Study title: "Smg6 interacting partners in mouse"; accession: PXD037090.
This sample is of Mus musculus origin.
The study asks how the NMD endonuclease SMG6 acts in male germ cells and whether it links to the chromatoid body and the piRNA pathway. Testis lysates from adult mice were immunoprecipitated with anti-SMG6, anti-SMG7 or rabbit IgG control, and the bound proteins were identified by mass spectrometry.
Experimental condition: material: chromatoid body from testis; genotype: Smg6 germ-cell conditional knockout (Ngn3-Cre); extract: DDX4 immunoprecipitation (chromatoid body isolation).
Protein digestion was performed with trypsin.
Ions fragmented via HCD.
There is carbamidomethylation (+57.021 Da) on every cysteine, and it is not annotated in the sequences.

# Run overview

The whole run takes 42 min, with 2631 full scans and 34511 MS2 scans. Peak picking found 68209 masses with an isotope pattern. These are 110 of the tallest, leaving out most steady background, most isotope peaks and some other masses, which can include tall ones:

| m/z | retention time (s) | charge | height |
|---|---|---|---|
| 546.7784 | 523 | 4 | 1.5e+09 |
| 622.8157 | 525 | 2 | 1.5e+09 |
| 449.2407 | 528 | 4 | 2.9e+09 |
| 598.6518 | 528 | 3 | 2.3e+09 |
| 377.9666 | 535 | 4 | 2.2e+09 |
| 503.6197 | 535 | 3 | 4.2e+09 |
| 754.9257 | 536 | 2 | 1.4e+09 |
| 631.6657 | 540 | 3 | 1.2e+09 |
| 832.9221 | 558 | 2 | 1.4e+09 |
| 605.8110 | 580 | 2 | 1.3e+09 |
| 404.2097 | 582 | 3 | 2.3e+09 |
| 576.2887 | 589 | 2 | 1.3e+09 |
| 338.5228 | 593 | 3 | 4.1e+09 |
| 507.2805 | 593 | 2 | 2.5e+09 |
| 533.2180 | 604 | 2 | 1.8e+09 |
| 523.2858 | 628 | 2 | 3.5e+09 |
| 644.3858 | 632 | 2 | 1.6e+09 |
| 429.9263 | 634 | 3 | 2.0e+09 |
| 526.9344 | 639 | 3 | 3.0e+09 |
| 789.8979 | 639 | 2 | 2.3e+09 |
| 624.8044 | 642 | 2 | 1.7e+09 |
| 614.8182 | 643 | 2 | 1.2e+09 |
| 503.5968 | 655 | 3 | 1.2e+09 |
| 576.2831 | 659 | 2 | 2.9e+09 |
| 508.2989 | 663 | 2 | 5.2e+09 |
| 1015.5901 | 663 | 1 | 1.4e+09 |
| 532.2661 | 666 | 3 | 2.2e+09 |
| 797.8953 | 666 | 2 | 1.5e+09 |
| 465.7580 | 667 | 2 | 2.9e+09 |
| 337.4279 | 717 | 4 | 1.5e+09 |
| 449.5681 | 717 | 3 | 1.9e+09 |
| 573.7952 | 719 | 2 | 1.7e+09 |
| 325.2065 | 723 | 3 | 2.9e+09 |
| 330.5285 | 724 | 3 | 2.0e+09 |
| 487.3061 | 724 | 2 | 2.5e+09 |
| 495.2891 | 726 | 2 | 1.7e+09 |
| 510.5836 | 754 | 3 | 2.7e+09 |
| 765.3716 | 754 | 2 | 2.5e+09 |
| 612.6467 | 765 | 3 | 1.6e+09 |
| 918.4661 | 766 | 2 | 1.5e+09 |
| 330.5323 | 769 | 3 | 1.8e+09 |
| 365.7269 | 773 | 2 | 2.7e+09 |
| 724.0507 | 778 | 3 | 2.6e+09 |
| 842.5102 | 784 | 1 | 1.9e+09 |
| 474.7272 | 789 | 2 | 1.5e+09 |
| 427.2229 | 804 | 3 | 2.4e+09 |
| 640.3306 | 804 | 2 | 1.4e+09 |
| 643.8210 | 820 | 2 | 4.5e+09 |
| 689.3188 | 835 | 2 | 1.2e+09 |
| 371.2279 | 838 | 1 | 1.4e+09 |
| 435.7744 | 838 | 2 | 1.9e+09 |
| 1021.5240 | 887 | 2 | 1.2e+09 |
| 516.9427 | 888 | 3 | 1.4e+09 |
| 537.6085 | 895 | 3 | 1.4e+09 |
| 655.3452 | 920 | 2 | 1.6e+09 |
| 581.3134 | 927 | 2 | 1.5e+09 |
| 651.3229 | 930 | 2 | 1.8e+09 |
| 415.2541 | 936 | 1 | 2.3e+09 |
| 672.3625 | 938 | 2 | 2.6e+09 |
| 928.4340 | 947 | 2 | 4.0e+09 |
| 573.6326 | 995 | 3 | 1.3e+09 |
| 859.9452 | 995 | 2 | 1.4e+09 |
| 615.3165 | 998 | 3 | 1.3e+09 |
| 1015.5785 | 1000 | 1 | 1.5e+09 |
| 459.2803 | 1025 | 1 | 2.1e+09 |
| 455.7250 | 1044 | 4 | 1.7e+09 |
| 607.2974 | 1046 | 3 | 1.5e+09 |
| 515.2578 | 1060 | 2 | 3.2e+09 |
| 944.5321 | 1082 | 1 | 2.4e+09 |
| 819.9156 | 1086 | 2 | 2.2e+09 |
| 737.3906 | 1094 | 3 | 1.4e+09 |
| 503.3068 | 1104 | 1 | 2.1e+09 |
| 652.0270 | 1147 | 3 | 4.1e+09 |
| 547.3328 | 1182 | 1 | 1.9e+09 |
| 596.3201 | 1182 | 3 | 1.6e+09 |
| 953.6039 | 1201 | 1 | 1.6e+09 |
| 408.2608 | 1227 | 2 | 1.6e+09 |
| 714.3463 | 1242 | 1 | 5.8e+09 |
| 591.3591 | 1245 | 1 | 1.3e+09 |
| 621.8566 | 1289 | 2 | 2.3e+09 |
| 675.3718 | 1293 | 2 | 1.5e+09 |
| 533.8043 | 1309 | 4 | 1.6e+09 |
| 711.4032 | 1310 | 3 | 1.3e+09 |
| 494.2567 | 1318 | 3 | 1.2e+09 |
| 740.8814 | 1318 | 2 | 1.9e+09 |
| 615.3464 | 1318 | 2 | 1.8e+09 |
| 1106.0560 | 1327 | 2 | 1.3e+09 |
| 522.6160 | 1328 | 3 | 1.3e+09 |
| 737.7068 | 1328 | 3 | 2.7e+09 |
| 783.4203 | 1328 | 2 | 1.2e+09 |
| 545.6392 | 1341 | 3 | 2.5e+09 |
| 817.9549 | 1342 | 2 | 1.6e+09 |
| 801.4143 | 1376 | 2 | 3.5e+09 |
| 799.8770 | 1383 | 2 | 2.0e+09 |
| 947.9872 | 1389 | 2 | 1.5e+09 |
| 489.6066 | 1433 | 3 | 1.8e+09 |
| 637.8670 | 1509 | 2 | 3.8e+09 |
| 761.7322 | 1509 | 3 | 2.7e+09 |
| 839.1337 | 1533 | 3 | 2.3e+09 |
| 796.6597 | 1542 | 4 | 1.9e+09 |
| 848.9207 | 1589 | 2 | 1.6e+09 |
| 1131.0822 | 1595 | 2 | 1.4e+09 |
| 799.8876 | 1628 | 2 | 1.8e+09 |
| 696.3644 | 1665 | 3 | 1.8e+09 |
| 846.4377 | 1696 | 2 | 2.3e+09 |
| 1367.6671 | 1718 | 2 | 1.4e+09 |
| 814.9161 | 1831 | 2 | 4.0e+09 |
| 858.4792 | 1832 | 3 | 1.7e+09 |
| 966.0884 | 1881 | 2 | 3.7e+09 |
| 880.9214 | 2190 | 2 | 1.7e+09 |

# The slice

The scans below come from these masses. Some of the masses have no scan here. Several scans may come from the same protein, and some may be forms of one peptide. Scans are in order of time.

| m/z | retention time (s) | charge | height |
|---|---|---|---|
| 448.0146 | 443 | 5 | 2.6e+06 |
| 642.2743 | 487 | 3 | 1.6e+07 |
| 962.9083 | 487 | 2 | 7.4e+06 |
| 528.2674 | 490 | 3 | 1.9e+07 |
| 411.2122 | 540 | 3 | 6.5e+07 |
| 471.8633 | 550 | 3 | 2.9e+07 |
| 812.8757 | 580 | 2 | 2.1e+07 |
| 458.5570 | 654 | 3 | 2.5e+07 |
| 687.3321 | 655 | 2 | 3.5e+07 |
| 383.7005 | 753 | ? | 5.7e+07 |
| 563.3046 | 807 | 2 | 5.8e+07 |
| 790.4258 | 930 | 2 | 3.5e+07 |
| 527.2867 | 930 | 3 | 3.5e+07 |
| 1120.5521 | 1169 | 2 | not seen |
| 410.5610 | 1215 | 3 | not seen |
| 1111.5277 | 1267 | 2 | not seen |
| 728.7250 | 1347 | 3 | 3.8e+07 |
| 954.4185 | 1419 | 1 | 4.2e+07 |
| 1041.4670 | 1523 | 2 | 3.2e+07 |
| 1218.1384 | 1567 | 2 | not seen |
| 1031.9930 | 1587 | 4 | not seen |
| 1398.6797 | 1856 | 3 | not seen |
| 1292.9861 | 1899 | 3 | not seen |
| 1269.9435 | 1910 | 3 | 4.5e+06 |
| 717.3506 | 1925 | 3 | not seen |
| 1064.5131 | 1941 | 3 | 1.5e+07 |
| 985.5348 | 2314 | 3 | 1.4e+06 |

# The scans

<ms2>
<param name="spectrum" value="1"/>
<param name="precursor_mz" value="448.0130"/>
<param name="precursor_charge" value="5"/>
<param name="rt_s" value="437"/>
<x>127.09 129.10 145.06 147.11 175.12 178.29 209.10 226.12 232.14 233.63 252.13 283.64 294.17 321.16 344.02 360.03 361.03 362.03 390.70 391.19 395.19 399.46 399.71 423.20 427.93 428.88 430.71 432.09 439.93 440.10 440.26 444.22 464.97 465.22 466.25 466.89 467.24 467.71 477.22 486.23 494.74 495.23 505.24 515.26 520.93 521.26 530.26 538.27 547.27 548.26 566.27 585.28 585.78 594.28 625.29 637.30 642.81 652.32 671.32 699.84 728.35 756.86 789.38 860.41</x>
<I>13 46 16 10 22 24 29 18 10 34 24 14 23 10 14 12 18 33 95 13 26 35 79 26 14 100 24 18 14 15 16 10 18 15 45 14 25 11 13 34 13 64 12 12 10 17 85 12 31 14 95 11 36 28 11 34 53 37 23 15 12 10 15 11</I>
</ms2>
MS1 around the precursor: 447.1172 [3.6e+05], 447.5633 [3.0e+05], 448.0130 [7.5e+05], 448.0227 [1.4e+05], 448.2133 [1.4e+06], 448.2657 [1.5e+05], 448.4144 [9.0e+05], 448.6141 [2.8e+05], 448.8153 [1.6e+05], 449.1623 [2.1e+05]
Rank 1: AHSAGAAASGGGGPQAQAHGEPHGR
Reliability: 0.99
Peak labels: 175.12 is y1, 232.14 is y2, 466.25 is y4, 233.63 is y4^2, 652.32 is y6, 789.38 is y7, 395.19 is y7^2, 860.41 is y8, 430.71 is y8^2, 494.74 is y9^2, 530.26 is y10^2, 594.28 is y11^2, 642.81 is y12^2, 428.88 is y12^3, 671.32 is y13^2, 699.84 is y14^2, 466.89 is y14^3, 728.35 is y15^2, 756.86 is y16^2, 209.10 is b2, 495.23 is b6, 566.27 is b7, 283.64 is b7^2, 637.30 is b8, 486.23 is y9-NH3^2, 521.26 is y10-H2O^2, 585.28 is y11-H2O^2, 585.78 is y11-NH3^2, 477.22 is b6-H2O, 548.26 is b7-H2O, 467.71 is b13-H2O^2, 467.24 is a6, 538.27 is a7, 145.06 is int SG, 226.12 is int PQ

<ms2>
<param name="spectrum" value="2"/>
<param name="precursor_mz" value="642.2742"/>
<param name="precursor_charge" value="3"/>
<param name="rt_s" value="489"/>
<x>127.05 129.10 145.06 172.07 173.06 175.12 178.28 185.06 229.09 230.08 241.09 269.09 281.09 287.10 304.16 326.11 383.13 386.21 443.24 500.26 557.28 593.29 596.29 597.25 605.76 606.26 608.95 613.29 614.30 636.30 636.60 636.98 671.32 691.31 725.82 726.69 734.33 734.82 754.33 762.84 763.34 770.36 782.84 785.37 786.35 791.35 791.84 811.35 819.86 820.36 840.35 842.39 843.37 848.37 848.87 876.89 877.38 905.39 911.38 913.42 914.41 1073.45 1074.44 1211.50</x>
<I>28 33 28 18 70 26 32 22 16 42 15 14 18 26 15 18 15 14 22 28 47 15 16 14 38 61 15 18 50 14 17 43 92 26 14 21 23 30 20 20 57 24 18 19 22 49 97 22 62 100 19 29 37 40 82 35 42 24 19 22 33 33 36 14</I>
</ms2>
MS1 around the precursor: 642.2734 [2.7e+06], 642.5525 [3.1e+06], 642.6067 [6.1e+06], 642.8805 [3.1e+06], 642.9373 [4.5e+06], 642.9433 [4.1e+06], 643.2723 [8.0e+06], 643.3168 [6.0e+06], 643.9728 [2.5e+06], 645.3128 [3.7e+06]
Rank 1: NGGGGGGSGLHCAGN[+0.9840]GGGGGGGPR
Reliability: 0.75
Lower-ranked matches: N[+0.9840]GGGGGGSGLHCAGNGGGGGGGPR [0.15]
Peak labels for the first candidate: 175.12 is y1, 386.21 is y4, 443.24 is y5, 500.26 is y6, 557.28 is y7, 614.30 is y8, 671.32 is y9, 786.35 is y10, 843.37 is y11, 914.41 is y12, 1074.44 is y13, 1211.50 is y14, 606.26 is y14^2, 691.31 is y16^2, 734.82 is y17^2, 763.34 is y18^2, 791.84 is y19^2, 820.36 is y20^2, 848.87 is y21^2, 877.38 is y22^2, 172.07 is b2, 229.09 is b3, 725.82 is y17-H2O^2, 754.33 is y18-H2O^2, 782.84 is y19-H2O^2, 811.35 is y20-H2O^2, 840.35 is y21-NH3^2, 269.09 is b4-NH3, 326.11 is b5-NH3, 383.13 is b6-NH3, 636.60 is prec-NH3^3, 127.05 is int GS-H2O, 145.06 is int GS, 173.06 is int GN[+0.9840], 230.08 is int GN[+0.9840]G, 287.10 is int GN[+0.9840]GG

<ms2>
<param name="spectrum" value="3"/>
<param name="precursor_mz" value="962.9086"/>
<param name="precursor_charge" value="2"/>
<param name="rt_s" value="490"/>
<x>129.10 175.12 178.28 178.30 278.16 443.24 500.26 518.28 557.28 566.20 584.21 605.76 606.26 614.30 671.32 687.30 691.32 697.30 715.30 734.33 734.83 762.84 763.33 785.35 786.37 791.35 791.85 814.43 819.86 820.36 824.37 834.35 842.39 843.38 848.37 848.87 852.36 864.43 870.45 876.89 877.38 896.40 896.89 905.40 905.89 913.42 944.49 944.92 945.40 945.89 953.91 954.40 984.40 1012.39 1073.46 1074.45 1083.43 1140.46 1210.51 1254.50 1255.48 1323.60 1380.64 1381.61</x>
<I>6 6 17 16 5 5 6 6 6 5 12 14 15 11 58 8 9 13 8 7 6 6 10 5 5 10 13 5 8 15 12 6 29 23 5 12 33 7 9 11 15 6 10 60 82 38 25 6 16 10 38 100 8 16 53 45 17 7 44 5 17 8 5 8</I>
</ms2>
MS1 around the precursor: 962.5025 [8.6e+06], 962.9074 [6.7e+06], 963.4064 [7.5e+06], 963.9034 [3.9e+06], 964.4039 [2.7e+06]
Rank 1: N[+0.9840]GGGGGGSGLHCAGNGGGGGGGPR
Reliability: 0.95
Peak labels: 175.12 is y1, 443.24 is y5, 500.26 is y6, 557.28 is y7, 614.30 is y8, 671.32 is y9, 842.39 is y11, 913.42 is y12, 1073.46 is y13, 1210.51 is y14, 605.76 is y14^2, 1323.60 is y15, 1380.64 is y16, 734.33 is y17^2, 762.84 is y18^2, 791.35 is y19^2, 819.86 is y20^2, 848.37 is y21^2, 876.89 is y22^2, 905.40 is y23^2, 715.30 is b10, 852.36 is b11, 1012.39 is b12, 1083.43 is b13, 1140.46 is b14, 1254.50 is b15, 896.40 is y12-NH3, 896.89 is y23-NH3^2, 584.21 is b9-H2O, 697.30 is b10-H2O, 834.35 is b11-H2O, 687.30 is a10, 824.37 is a11, 984.40 is a12, 953.91 is prec-H2O^2, 954.40 is prec-NH3^2, 606.26 is y14^2 isotope, 791.85 is y19^2 isotope, 820.36 is y20^2 isotope, 905.89 is y23^2 isotope

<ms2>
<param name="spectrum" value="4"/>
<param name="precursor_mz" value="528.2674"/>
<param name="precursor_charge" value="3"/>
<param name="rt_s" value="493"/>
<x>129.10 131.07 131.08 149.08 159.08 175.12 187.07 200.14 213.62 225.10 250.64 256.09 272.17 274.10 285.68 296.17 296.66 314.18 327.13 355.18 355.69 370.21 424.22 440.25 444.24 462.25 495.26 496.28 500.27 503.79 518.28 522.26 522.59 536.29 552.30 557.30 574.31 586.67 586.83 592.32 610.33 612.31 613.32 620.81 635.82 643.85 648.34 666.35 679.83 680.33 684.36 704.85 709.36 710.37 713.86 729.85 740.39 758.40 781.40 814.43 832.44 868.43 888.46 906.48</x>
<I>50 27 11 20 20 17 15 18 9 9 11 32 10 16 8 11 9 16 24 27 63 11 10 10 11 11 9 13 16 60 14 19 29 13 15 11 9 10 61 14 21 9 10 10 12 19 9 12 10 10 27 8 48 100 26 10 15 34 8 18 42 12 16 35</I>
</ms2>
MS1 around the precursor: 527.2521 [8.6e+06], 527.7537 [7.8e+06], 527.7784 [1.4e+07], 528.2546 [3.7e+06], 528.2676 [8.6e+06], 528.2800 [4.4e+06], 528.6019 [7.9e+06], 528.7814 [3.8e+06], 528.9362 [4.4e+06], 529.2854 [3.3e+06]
Rank 1: RADNAVPCEARPAR
Reliability: 0.90
Peak labels: 175.12 is y1, 285.68 is y5^2, 620.81 is y11^2, 713.86 is y13^2, 704.85 is b13^2, 612.31 is y11-NH3^2, 522.26 is prec-H2O^3, 522.59 is prec-NH3^3

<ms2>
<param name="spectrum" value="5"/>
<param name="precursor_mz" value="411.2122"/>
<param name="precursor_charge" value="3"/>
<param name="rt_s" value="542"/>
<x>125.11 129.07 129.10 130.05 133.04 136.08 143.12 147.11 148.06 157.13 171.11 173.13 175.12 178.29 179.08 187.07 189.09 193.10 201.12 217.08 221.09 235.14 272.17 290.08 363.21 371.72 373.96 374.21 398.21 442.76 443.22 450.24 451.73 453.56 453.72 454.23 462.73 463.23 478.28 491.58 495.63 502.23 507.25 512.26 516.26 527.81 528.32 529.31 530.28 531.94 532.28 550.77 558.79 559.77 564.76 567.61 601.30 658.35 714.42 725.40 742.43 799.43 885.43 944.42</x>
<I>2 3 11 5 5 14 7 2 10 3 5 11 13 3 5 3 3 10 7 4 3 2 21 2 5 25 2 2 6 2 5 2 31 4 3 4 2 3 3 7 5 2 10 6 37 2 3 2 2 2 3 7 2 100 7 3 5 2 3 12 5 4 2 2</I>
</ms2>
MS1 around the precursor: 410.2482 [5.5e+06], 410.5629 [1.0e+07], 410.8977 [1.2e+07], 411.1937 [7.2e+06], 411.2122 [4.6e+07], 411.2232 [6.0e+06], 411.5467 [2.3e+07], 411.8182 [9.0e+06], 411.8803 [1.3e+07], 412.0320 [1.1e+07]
Rank 1: LSECPSNLRR
Reliability: 0.99
Peak labels: 175.12 is y1, 742.43 is y6, 371.72 is y6^2, 451.73 is y7^2, 516.26 is y8^2, 559.77 is y9^2, 201.12 is b2, 725.40 is y6-NH3, 363.21 is y6-NH3^2, 885.43 is y7-NH3, 443.22 is y7-NH3^2, 507.25 is y8-H2O^2, 550.77 is y9-H2O^2, 173.13 is a2, 189.09 is int SE-CO, 217.08 is int SE, 290.08 is int EC, 133.04 is imm. C(cam)

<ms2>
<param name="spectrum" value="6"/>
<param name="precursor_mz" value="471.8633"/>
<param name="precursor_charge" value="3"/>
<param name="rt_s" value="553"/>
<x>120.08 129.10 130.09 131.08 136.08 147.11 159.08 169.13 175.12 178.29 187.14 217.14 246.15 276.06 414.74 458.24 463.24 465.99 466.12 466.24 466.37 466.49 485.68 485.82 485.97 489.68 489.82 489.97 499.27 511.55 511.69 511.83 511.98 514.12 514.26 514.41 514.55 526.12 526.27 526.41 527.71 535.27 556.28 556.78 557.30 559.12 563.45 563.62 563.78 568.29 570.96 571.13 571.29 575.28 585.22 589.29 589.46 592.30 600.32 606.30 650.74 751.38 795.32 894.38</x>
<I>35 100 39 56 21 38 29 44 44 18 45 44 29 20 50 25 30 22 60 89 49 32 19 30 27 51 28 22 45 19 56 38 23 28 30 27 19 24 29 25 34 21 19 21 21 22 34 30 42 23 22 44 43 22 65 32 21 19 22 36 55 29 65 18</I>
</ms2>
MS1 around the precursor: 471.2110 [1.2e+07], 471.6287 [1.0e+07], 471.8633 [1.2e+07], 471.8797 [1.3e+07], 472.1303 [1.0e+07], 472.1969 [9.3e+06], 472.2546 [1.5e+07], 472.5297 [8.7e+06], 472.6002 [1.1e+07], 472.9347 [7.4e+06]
Rank 1: IMDCVGCDKCR
Reliability: 0.99
Peak labels: 175.12 is y1, 463.24 is y3, 795.32 is y6, 894.38 is y7, 527.71 is y8^2, 585.22 is y9^2, 650.74 is y10^2, 217.14 is a2

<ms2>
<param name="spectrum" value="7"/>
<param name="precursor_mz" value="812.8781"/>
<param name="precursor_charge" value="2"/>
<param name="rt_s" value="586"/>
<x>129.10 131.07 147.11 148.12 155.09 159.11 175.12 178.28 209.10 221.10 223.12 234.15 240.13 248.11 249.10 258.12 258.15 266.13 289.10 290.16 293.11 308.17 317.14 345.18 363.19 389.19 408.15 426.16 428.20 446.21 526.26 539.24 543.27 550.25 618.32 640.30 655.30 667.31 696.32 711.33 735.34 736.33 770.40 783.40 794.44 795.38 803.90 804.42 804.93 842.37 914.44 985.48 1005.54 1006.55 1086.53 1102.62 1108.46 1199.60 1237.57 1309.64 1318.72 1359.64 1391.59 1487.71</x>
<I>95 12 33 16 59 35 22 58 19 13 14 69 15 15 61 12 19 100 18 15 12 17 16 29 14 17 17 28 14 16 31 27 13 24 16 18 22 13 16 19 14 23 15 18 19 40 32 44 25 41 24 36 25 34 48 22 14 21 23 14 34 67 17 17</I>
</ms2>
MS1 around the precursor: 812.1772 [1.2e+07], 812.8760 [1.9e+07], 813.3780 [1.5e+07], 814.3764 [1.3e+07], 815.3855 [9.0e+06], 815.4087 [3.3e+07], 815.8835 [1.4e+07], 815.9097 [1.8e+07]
Rank 1: HQCITAMKEYESK
Reliability: 0.99
Peak labels: 147.11 is y1, 234.15 is y2, 363.19 is y3, 526.26 is y4, 655.30 is y5, 783.40 is y6, 914.44 is y7, 985.48 is y8, 1086.53 is y9, 1199.60 is y10, 1359.64 is y11, 1487.71 is y12, 266.13 is b2, 426.16 is b3, 539.24 is b4, 640.30 is b5, 711.33 is b6, 842.37 is b7, 550.25 is b9^2, 1391.59 is b11, 696.32 is b11^2, 129.10 is y1-H2O, 345.18 is y3-H2O, 735.34 is y12-H2O^2, 248.11 is b2-H2O, 249.10 is b2-NH3, 408.15 is b3-H2O, 240.13 is int KE-H2O, 258.15 is int KE, 293.11 is int EY, 389.19 is int MKE, 446.21 is int CITA

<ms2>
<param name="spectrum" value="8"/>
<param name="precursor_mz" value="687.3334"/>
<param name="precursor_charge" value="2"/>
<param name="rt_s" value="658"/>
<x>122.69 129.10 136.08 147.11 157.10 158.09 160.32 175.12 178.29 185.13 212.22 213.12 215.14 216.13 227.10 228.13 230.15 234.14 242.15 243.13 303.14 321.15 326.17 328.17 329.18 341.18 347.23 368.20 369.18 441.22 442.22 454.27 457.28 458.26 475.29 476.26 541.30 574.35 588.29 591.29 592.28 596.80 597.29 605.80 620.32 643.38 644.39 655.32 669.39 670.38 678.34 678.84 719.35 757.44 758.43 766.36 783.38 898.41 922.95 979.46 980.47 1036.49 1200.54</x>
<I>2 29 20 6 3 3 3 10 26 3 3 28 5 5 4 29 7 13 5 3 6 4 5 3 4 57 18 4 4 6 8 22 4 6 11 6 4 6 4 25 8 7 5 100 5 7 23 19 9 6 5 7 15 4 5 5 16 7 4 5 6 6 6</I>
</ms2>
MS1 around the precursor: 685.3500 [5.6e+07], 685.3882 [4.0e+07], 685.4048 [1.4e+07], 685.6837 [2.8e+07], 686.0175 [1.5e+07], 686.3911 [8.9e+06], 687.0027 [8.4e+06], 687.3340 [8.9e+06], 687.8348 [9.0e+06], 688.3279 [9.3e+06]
Rank 1: GVYRDQPYGRY
Reliability: 0.99
Peak labels: 655.32 is y5, 328.17 is y5^2, 783.38 is y6, 898.41 is y7, 157.10 is b2, 476.26 is b4, 591.29 is b5, 719.35 is b6, 979.46 is b8, 1036.49 is b9, 596.80 is b10^2, 321.15 is y2-NH3, 766.36 is y6-NH3, 1200.54 is y9-NH3, 458.26 is b4-H2O, 588.29 is b10-NH3^2, 129.10 is a2, 678.34 is prec-H2O^2, 136.08 is imm. Y, 678.84 is prec-H2O^2 isotope

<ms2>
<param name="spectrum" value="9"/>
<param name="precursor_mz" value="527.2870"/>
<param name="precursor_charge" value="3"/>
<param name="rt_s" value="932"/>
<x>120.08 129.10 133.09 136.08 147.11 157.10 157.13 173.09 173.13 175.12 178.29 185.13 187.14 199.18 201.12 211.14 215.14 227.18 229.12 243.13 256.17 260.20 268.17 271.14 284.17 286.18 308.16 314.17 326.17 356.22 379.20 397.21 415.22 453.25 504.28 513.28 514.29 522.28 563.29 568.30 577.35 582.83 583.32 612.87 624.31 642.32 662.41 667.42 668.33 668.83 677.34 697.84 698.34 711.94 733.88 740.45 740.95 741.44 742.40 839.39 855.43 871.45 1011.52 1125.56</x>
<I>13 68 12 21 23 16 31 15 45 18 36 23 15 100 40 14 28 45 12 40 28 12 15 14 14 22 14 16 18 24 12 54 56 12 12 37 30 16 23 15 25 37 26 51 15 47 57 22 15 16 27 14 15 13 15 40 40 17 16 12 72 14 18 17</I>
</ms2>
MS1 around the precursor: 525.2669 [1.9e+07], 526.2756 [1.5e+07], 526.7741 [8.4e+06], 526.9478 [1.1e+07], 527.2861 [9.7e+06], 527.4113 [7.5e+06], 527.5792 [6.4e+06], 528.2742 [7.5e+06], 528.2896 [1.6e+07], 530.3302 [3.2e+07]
Rank 1: ILEVNGVNVEGATHK
Reliability: 0.99
Peak labels: 147.11 is y1, 284.17 is y2, 513.28 is y5, 642.32 is y6, 855.43 is y8, 1011.52 is y10, 1125.56 is y11, 563.29 is y11^2, 677.34 is y13^2, 733.88 is y14^2, 227.18 is b2, 356.22 is b3, 129.10 is y1-H2O, 624.31 is y6-H2O, 668.33 is y13-H2O^2, 668.83 is y13-NH3^2, 199.18 is a2, 271.14 is int VNG

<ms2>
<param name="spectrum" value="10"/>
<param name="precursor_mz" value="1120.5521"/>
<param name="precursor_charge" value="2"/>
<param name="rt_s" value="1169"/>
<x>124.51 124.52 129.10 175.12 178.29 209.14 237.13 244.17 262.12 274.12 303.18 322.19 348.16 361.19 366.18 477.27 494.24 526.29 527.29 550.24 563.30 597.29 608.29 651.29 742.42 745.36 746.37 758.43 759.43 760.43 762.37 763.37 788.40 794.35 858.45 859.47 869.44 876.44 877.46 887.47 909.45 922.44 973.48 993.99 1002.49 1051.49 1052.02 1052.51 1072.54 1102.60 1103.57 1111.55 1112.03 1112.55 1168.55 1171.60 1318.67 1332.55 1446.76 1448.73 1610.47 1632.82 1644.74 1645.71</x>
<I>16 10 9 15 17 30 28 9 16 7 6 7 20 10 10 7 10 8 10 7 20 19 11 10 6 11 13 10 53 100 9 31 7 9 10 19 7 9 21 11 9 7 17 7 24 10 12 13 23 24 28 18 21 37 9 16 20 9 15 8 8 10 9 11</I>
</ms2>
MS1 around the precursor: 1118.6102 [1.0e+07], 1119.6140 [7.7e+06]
Rank 1: HVEQNGEKFVVYNVYMAGR
Reliability: 0.99
Peak labels: 175.12 is y1, 303.18 is y3, 597.29 is y5, 1072.54 is y9, 1171.60 is y10, 1318.67 is y11, 1446.76 is y12, 788.40 is y13^2, 1632.82 is y14, 1002.49 is y17^2, 1052.02 is y18^2, 237.13 is b2, 366.18 is b3, 494.24 is b4, 608.29 is b5, 794.35 is b7, 922.44 is b8, 1168.55 is b10, 993.99 is y17-NH3^2, 348.16 is b3-H2O, 1051.49 is b9-H2O, 209.14 is a2, 1111.55 is prec-H2O^2, 1112.03 is prec-NH3^2

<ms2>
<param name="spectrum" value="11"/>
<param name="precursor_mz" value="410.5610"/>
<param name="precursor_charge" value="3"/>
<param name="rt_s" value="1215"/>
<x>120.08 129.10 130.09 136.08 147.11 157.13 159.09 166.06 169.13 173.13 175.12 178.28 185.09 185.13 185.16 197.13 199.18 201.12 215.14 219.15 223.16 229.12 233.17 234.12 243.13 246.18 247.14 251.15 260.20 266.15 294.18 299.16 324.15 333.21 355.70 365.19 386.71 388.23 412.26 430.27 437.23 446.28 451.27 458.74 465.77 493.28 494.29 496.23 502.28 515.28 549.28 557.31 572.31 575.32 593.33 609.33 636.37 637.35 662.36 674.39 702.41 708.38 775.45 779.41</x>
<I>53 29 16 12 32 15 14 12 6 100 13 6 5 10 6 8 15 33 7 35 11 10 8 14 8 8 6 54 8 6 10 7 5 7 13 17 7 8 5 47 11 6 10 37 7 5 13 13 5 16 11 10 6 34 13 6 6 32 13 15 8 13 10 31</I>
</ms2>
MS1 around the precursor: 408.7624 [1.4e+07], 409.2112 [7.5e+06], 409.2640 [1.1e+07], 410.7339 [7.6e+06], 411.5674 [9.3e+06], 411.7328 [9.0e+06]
Rank 1: SLLHWYPSVK
Reliability: 0.99
Peak labels: 147.11 is y1, 246.18 is y2, 333.21 is y3, 430.27 is y4, 593.33 is y5, 779.41 is y6, 458.74 is y7^2, 515.28 is y8^2, 201.12 is b2, 451.27 is b4, 637.35 is b5, 129.10 is y1-H2O, 130.09 is y1-NH3, 412.26 is y4-H2O, 575.32 is y5-H2O, 173.13 is a2, 185.09 is int PS, 223.16 is int LH-CO, 251.15 is int LH, 324.15 is int HW, 437.23 is int LHW, 136.08 is imm. Y, 159.09 is imm. W

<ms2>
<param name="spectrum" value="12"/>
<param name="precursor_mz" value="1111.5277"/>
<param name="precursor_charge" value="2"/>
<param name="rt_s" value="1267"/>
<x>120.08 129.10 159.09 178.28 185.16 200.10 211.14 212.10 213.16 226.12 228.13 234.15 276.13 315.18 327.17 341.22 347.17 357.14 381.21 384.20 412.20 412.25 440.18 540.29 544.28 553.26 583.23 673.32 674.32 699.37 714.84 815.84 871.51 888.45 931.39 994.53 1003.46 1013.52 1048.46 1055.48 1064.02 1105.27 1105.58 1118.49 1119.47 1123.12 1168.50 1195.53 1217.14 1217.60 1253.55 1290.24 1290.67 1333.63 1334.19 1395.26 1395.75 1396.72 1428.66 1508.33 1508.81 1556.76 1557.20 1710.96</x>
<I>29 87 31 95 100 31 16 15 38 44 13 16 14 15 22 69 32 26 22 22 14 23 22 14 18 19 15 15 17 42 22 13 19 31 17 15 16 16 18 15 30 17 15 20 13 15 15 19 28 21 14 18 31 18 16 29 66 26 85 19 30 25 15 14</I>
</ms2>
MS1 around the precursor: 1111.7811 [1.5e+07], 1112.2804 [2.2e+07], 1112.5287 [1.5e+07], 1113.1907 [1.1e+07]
Rank 1: unknown

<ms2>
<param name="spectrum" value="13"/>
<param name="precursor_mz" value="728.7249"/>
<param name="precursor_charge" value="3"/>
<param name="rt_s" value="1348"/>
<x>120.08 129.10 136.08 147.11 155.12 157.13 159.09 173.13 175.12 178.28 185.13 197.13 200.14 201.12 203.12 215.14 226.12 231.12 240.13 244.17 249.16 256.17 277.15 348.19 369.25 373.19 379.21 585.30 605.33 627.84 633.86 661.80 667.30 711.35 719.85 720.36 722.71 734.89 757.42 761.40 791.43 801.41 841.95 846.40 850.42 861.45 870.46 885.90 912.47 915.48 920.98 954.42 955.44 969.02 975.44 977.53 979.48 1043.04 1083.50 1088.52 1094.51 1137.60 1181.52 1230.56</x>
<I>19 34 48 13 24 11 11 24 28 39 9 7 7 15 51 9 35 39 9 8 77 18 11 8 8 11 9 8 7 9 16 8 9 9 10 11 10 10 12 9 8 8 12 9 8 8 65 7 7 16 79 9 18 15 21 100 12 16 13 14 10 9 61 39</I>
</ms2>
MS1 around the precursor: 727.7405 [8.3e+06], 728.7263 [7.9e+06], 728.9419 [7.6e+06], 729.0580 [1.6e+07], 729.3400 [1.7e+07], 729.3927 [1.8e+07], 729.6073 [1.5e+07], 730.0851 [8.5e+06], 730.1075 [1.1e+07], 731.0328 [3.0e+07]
Rank 1: VMLTGTLSDRQPAELHLFR
Reliability: 0.99
Peak labels: 175.12 is y1, 633.86 is y10^2, 734.89 is y12^2, 791.43 is y13^2, 841.95 is y14^2, 870.46 is y15^2, 920.98 is y16^2, 977.53 is y17^2, 1043.04 is y18^2, 231.12 is b2, 861.45 is y15-H2O^2, 912.47 is y16-NH3^2, 969.02 is y17-NH3^2, 585.30 is b6-H2O, 203.12 is a2, 120.08 is imm. F

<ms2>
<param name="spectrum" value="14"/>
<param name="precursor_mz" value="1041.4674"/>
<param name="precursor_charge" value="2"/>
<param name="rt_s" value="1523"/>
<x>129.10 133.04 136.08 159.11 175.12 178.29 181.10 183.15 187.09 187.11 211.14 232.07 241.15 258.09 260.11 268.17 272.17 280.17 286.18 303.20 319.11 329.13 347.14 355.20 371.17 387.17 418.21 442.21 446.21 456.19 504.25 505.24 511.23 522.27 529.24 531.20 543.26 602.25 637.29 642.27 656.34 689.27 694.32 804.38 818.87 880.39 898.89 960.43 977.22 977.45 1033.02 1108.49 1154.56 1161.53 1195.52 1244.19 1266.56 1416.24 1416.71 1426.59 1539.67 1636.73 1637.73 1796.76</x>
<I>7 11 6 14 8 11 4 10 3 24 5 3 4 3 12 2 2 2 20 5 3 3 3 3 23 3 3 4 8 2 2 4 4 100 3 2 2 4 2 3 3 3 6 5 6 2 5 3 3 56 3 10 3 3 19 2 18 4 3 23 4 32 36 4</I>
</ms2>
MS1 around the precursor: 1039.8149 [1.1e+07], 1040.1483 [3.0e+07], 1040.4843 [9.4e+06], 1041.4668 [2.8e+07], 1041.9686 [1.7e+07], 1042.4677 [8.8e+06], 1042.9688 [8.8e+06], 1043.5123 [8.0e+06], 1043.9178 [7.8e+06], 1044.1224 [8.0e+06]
Rank 1: SVVCPICASMPWGDPSYR
Reliability: 0.99
Peak labels: 175.12 is y1, 522.27 is y4, 637.29 is y5, 694.32 is y6, 880.39 is y7, 977.45 is y8, 1108.49 is y9, 1195.52 is y10, 1266.56 is y11, 1426.59 is y12, 1539.67 is y13, 1636.73 is y14, 818.87 is y14^2, 1796.76 is y15, 898.89 is y15^2, 187.11 is b2, 286.18 is b3, 446.21 is b4, 543.26 is b5, 656.34 is b6, 504.25 is y4-H2O, 505.24 is y4-NH3, 268.17 is b3-H2O, 159.11 is a2, 418.21 is a4, 183.15 is int PI-CO, 211.14 is int PI, 232.07 is int CA, 258.09 is int CP, 260.11 is int VC, 319.11 is int CAS, 371.17 is int CPI, 387.17 is int ASMP, 456.19 is int PWGD, 529.24 is int PICAS, 133.04 is imm. C(cam), 136.08 is imm. Y, 1637.73 is y14 isotope

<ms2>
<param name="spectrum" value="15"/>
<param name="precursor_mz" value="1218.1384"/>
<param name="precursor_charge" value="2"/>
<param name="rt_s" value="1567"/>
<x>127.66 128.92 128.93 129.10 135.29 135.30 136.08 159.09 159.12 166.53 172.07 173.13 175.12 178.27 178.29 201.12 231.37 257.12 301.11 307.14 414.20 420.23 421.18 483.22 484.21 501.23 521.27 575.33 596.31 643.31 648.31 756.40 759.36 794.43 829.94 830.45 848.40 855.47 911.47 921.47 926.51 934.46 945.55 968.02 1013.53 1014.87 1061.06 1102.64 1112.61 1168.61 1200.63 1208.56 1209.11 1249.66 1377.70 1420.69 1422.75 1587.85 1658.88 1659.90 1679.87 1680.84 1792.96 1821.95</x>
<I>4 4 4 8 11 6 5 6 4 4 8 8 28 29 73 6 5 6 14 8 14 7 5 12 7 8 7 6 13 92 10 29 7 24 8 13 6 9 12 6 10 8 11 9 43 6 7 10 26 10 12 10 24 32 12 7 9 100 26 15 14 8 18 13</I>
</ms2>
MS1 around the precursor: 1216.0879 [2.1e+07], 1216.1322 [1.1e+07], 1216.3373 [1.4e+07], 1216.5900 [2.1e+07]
Rank 1: SINGELYAPLQHVSAVLPGGAADR
Reliability: 0.99
Peak labels: 175.12 is y1, 643.31 is y7, 756.40 is y8, 855.47 is y9, 926.51 is y10, 1013.53 is y11, 1112.61 is y12, 1249.66 is y13, 1377.70 is y14, 1587.85 is y16, 794.43 is y16^2, 1658.88 is y17, 829.94 is y17^2, 1821.95 is y18, 911.47 is y18^2, 968.02 is y19^2, 1061.06 is y21^2, 201.12 is b2, 501.23 is b5, 848.40 is b8, 1422.75 is b13, 1679.87 is b16, 1792.96 is b17, 483.22 is b5-H2O, 484.21 is b5-NH3, 596.31 is b6-H2O, 759.36 is b7-H2O, 1168.61 is b11-H2O, 173.13 is a2, 1209.11 is prec-H2O^2, 172.07 is int NG, 257.12 is int GGAA, 301.11 is int NGE, 414.20 is int INGE, 575.33 is int PLQHV, 136.08 is imm. Y, 830.45 is y17^2 isotope

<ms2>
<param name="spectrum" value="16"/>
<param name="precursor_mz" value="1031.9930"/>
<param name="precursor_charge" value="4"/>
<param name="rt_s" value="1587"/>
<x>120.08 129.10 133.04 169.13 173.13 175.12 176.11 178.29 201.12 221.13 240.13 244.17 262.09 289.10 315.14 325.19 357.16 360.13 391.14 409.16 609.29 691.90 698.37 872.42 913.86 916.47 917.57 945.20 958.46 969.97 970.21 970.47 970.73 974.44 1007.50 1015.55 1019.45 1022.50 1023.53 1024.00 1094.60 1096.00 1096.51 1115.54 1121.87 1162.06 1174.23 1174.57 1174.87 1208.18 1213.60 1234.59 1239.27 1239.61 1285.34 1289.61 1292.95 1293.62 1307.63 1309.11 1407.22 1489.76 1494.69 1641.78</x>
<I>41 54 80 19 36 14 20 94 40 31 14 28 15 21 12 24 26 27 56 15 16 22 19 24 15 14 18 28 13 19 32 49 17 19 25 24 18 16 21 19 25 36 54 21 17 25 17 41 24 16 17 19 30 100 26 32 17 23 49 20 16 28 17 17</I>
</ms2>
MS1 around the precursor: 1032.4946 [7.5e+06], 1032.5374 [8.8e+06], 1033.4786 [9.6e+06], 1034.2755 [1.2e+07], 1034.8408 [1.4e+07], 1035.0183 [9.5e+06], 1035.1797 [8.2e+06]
Rank 1: FTCPVCLEVFEKPVQVPCGHVFCSACLQECLKPK at M+1
Reliability: 0.60
Lower-ranked matches: another sequence or form [0.40]
Peak labels: 244.17 is y2, 1015.55 is y8, 1307.63 is y22^2, 1239.27 is y31^3, 409.16 is b3, 1096.00 is b18^2, 129.10 is y1-H2O, 391.14 is b3-H2O, 958.46 is b16-H2O^2, 1007.50 is b17-NH3^2, 1115.54 is b19-H2O^2, 221.13 is a2, 325.19 is int PVQ, 357.16 is int CPV, 120.08 is imm. F, 133.04 is imm. C(cam), 1096.51 is b18^2 isotope, 1239.61 is y31^3 isotope

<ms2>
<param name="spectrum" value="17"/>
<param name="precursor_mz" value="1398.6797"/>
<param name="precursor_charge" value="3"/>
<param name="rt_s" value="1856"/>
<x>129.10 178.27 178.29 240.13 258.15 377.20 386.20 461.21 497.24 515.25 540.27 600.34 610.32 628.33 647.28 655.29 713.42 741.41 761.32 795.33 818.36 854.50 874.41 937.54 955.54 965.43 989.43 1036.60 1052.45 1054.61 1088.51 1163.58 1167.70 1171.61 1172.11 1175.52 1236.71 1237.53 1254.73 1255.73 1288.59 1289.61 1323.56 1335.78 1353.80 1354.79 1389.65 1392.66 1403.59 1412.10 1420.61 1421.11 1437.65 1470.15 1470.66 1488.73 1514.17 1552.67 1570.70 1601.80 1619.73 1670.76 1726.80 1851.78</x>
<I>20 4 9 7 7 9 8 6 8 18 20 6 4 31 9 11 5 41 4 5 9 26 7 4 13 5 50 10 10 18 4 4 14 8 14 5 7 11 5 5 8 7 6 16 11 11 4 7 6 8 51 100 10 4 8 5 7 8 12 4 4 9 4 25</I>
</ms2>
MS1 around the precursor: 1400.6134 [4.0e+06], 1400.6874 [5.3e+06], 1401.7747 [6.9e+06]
Rank 1: AGEKELILTVLSVPPHEADNLDPSDDSLGQSFYDYTEK at M+1
Reliability: 0.98
Peak labels: 377.20 is y3, 540.27 is y4, 655.29 is y5, 818.36 is y6, 965.43 is y7, 1052.45 is y8, 1237.53 is y10, 1437.65 is y12, 1552.67 is y13, 1851.78 is y16, 1323.56 is y23^2, 1420.61 is y25^2, 1470.15 is y26^2, 1619.73 is y29^2, 1726.80 is y31^2, 386.20 is b4, 515.25 is b5, 628.33 is b6, 741.41 is b7, 854.50 is b8, 955.54 is b9, 1054.61 is b10, 1167.70 is b11, 1254.73 is b12, 1353.80 is b13, 1171.61 is b22^2, 129.10 is y1-H2O, 258.15 is y2-H2O, 1412.10 is y25-NH3^2, 497.24 is b5-H2O, 610.32 is b6-H2O, 937.54 is b9-H2O, 1036.60 is b10-H2O, 1236.71 is b12-H2O, 1335.78 is b13-H2O, 600.34 is a6, 713.42 is a7, 1392.66 is prec-NH3^3, 461.21 is int PPHE, 647.28 is int PPHEAD, 1172.11 is b22^2 isotope, 1255.73 is b12 isotope, 1421.11 is y25^2 isotope

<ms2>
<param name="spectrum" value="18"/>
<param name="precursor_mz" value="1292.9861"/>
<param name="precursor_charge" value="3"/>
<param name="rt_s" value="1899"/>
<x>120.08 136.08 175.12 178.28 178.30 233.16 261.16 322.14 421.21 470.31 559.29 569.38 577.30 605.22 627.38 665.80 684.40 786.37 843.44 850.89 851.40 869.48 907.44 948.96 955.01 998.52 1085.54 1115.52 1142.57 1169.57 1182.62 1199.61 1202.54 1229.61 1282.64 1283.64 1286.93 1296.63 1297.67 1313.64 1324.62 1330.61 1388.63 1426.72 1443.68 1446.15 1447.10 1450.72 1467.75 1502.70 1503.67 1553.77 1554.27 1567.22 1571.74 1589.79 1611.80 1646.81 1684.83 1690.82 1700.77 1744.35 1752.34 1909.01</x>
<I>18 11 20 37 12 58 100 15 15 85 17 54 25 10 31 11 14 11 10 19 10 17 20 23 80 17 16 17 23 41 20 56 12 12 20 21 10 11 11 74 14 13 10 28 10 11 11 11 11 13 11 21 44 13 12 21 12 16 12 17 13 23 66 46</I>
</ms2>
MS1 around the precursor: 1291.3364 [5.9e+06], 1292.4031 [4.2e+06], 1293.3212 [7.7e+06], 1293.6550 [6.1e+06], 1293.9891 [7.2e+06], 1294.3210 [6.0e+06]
Rank 1: FLIPDYNDEIRQAQLQELTYLNGGSENADVPVVR
Reliability: 0.90
Peak labels: 175.12 is y1, 470.31 is y4, 569.38 is y5, 684.40 is y6, 869.48 is y8, 998.52 is y9, 1085.54 is y10, 1142.57 is y11, 1199.61 is y12, 1313.64 is y13, 1426.72 is y14, 1589.79 is y15, 1690.82 is y16, 1752.34 is y31^2, 261.16 is b2, 1282.64 is b21^2, 1296.63 is y13-NH3, 1744.35 is b31-NH3^2, 233.16 is a2, 605.22 is int PDYND, 120.08 is imm. F, 136.08 is imm. Y
Apparently also in the isolation window: SYAVVGVPPDVMGIGPAYAIPAALQK (2+), giving 322.14 is b3, 421.21 is b4, 577.30 is b6, 627.38 is y6, 1909.01 is y19

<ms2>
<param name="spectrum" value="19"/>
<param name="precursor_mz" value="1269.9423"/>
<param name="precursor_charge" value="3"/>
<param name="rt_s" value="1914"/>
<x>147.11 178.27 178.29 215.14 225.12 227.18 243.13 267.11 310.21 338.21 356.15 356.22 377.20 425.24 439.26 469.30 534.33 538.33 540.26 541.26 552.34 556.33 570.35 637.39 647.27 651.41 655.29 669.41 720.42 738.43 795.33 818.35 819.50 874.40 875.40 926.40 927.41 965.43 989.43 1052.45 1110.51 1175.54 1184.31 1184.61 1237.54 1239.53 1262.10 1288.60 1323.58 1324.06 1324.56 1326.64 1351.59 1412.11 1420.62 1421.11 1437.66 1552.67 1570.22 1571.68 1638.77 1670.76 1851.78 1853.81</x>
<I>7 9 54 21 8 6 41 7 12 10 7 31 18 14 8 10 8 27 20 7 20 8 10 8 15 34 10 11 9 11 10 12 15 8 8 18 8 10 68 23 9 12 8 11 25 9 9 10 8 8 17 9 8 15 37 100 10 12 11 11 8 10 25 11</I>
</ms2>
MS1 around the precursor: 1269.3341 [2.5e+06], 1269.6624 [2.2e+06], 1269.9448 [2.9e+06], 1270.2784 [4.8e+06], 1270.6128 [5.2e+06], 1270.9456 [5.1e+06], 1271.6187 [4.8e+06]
Rank 1: ELILTVLSVPPHEADNLDPSDDSLGQSFYDYTEK
Reliability: 0.99
Peak labels: 147.11 is y1, 377.20 is y3, 540.26 is y4, 655.29 is y5, 818.35 is y6, 965.43 is y7, 1052.45 is y8, 1237.54 is y10, 1437.66 is y12, 1552.67 is y13, 1851.78 is y16, 926.40 is y16^2, 1323.58 is y23^2, 1420.62 is y25^2, 1570.22 is y28^2, 243.13 is b2, 356.22 is b3, 469.30 is b4, 570.35 is b5, 669.41 is b6, 1412.11 is y25-NH3^2, 225.12 is b2-H2O, 338.21 is b3-H2O, 552.34 is b5-H2O, 651.41 is b6-H2O, 215.14 is a2, 227.18 is int LI, 267.11 is int HE, 1421.11 is y25^2 isotope

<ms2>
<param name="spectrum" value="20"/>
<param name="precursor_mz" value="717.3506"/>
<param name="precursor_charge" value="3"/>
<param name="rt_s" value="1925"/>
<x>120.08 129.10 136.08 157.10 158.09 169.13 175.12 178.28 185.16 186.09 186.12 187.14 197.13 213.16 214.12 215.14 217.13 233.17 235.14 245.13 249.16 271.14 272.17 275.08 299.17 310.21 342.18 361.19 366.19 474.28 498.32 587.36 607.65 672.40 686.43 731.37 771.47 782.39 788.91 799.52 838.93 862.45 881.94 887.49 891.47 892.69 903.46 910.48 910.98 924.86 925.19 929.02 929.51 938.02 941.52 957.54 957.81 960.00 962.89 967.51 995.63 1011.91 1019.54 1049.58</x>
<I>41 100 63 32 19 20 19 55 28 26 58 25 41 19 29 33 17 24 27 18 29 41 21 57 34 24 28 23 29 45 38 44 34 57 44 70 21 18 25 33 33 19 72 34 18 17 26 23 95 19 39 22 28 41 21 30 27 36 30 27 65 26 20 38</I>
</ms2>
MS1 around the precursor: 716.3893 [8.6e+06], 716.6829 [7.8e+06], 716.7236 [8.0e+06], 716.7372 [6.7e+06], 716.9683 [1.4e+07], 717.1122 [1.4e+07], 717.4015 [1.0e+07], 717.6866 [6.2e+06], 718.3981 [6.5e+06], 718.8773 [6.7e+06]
Rank 1: CGGLPDNVFDAWEFLGKPK
Reliability: 0.60
Lower-ranked matches: another sequence or form [0.40]
Peak labels: 881.94 is y15^2, 275.08 is b3, 129.10 is y1-H2O, 672.40 is y6-NH3, 120.08 is imm. F

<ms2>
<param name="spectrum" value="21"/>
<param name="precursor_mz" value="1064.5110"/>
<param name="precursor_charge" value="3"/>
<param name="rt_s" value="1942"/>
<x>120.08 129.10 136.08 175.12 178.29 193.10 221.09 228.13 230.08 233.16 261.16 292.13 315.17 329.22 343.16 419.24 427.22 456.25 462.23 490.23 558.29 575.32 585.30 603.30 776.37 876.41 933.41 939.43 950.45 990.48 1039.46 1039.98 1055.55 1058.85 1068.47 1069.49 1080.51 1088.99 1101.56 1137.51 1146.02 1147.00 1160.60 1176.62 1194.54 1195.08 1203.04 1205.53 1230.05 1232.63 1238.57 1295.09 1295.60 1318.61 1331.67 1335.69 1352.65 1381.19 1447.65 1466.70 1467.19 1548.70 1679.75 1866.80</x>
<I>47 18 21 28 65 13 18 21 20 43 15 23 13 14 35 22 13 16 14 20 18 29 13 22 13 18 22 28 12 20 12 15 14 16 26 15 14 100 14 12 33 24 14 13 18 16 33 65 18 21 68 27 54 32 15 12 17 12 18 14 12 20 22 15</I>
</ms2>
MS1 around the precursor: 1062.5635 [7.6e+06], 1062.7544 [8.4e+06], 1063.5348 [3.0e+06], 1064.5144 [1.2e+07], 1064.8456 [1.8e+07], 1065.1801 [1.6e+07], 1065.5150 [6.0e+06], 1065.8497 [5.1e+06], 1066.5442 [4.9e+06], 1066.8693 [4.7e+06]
Rank 1: FLDGGLLANNPTLDAMTEIHEYNQDMIR
Reliability: 0.99
Peak labels: 175.12 is y1, 419.24 is y3, 776.37 is y6, 939.43 is y7, 1068.47 is y8, 1205.53 is y9, 1318.61 is y10, 1447.65 is y11, 1548.70 is y12, 1679.75 is y13, 933.41 is y15^2, 1088.99 is y18^2, 1146.02 is y19^2, 1203.04 is y20^2, 1238.57 is y21^2, 1295.09 is y22^2, 261.16 is b2, 490.23 is b5, 603.30 is b6, 1137.51 is y19-NH3^2, 1194.54 is y20-NH3^2, 1230.05 is y21-NH3^2, 585.30 is b6-H2O, 233.16 is a2, 462.23 is a5, 575.32 is a6, 228.13 is int GGL, 230.08 is int DGG, 343.16 is int LDGG, 120.08 is imm. F, 136.08 is imm. Y

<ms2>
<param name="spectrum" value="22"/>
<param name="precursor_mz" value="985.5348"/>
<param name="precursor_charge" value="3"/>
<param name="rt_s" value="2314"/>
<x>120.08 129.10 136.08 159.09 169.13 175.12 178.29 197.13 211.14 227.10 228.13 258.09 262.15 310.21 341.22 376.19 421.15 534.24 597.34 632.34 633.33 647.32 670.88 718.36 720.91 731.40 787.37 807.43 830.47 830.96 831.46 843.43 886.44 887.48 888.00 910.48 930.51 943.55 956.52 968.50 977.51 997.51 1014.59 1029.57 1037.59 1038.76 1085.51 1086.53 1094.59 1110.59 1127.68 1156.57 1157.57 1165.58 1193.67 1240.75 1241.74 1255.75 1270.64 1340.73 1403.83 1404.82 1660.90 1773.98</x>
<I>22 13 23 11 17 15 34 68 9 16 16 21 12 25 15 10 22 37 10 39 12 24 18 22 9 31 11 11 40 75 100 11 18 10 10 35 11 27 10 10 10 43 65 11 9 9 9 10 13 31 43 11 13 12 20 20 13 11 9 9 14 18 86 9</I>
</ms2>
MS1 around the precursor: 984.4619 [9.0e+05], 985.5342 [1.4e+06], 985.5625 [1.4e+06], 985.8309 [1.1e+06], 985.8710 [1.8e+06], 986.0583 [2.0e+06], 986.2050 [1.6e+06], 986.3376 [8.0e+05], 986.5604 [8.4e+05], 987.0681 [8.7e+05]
Rank 1: LPPLDTSTLVGVFVEYIISPSQFYIR
Reliability: 0.90
Peak labels: 175.12 is y1, 910.48 is y7, 997.51 is y8, 1110.59 is y9, 211.14 is b2, 1037.59 is b10, 1193.67 is b12, 807.43 is b8-H2O, 120.08 is imm. F, 136.08 is imm. Y

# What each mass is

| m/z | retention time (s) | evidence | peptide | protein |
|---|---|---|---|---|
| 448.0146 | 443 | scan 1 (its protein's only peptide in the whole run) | AHSAGAAASGGGGPQAQAHGEPHGR | Mepce (rests on one peptide) |
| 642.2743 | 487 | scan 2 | NGGGGGGSGLHCAGN[+0.9840]GGGGGGGPR (site uncertain) | Snx27 |
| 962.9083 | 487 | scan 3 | N[+0.9840]GGGGGGSGLHCAGNGGGGGGGPR | Snx27 |
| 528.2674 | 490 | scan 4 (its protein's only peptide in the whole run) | RADNAVPCEARPAR | Secisbp2 (rests on one peptide) |
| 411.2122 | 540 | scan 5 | LSECPSNLRR | Gml2 |
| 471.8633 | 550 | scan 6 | IMDCVGCDKCR | Ero1b |
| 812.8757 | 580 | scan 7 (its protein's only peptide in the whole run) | HQCITAMKEYESK | Nup98 (rests on one peptide) |
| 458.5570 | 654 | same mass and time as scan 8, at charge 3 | GVYRDQPYGRY | Khdrbs3 |
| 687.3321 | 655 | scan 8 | GVYRDQPYGRY | Khdrbs3 |
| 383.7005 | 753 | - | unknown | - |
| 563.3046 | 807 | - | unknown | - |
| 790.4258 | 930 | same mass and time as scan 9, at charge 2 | ILEVNGVNVEGATHK | Snx27 |
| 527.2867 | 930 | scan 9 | ILEVNGVNVEGATHK | Snx27 |
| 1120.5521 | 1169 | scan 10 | HVEQNGEKFVVYNVYMAGR | Snx27 |
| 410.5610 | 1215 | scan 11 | SLLHWYPSVK | Tdrd5 |
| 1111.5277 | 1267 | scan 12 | unknown | - |
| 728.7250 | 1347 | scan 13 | VMLTGTLSDRQPAELHLFR | Pla2g6 |
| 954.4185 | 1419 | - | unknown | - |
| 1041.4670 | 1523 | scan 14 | SVVCPICASMPWGDPSYR | Rnf114 |
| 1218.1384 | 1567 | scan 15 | SINGELYAPLQHVSAVLPGGAADR | Snx27 |
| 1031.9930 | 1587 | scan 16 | FTCPVCLEVFEKPVQVPCGHVFCSACLQECLKPK at M+1 (uncertain) | Rnf114, if the peptide is right |
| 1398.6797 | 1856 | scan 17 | AGEKELILTVLSVPPHEADNLDPSDDSLGQSFYDYTEK at M+1 | Snx27 |
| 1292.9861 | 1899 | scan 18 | FLIPDYNDEIRQAQLQELTYLNGGSENADVPVVR | Khdrbs3 |
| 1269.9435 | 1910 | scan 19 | ELILTVLSVPPHEADNLDPSDDSLGQSFYDYTEK | Snx27 |
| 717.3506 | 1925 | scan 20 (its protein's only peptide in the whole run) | CGGLPDNVFDAWEFLGKPK (uncertain) | Tdp2, if the peptide is right (rests on one peptide) |
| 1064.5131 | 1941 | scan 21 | FLDGGLLANNPTLDAMTEIHEYNQDMIR | Pla2g6 |
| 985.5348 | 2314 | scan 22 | LPPLDTSTLVGVFVEYIISPSQFYIR | Tdrd5 |

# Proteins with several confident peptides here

- Scans 2, 3, 9, 10, 15, 17 and 19: 6 peptides of Sorting nexin-27 (Snx27, Q3UHD6). These scans cover residues 17-40, 67-90, 99-113, 121-158 and 170-188 of its 539 residues.
- Scans 8 and 18: 2 peptides of KH domain-containing, RNA-binding, signal transduction-associated protein 3 (Khdrbs3, Q9R226). These scans cover residues 154-187 and 336-346 of its 346 residues.
- Scans 11 and 22: 2 peptides of Tudor domain-containing protein 5 (Tdrd5, Q5VCS6). These scans cover residues 472-497 and 1019-1028 of its 1040 residues.
- Scans 13 and 21: 2 peptides of 85/88 kDa calcium-independent phospholipase A2 (Pla2g6, P97819). These scans cover residues 583-601 and 651-678 of its 807 residues.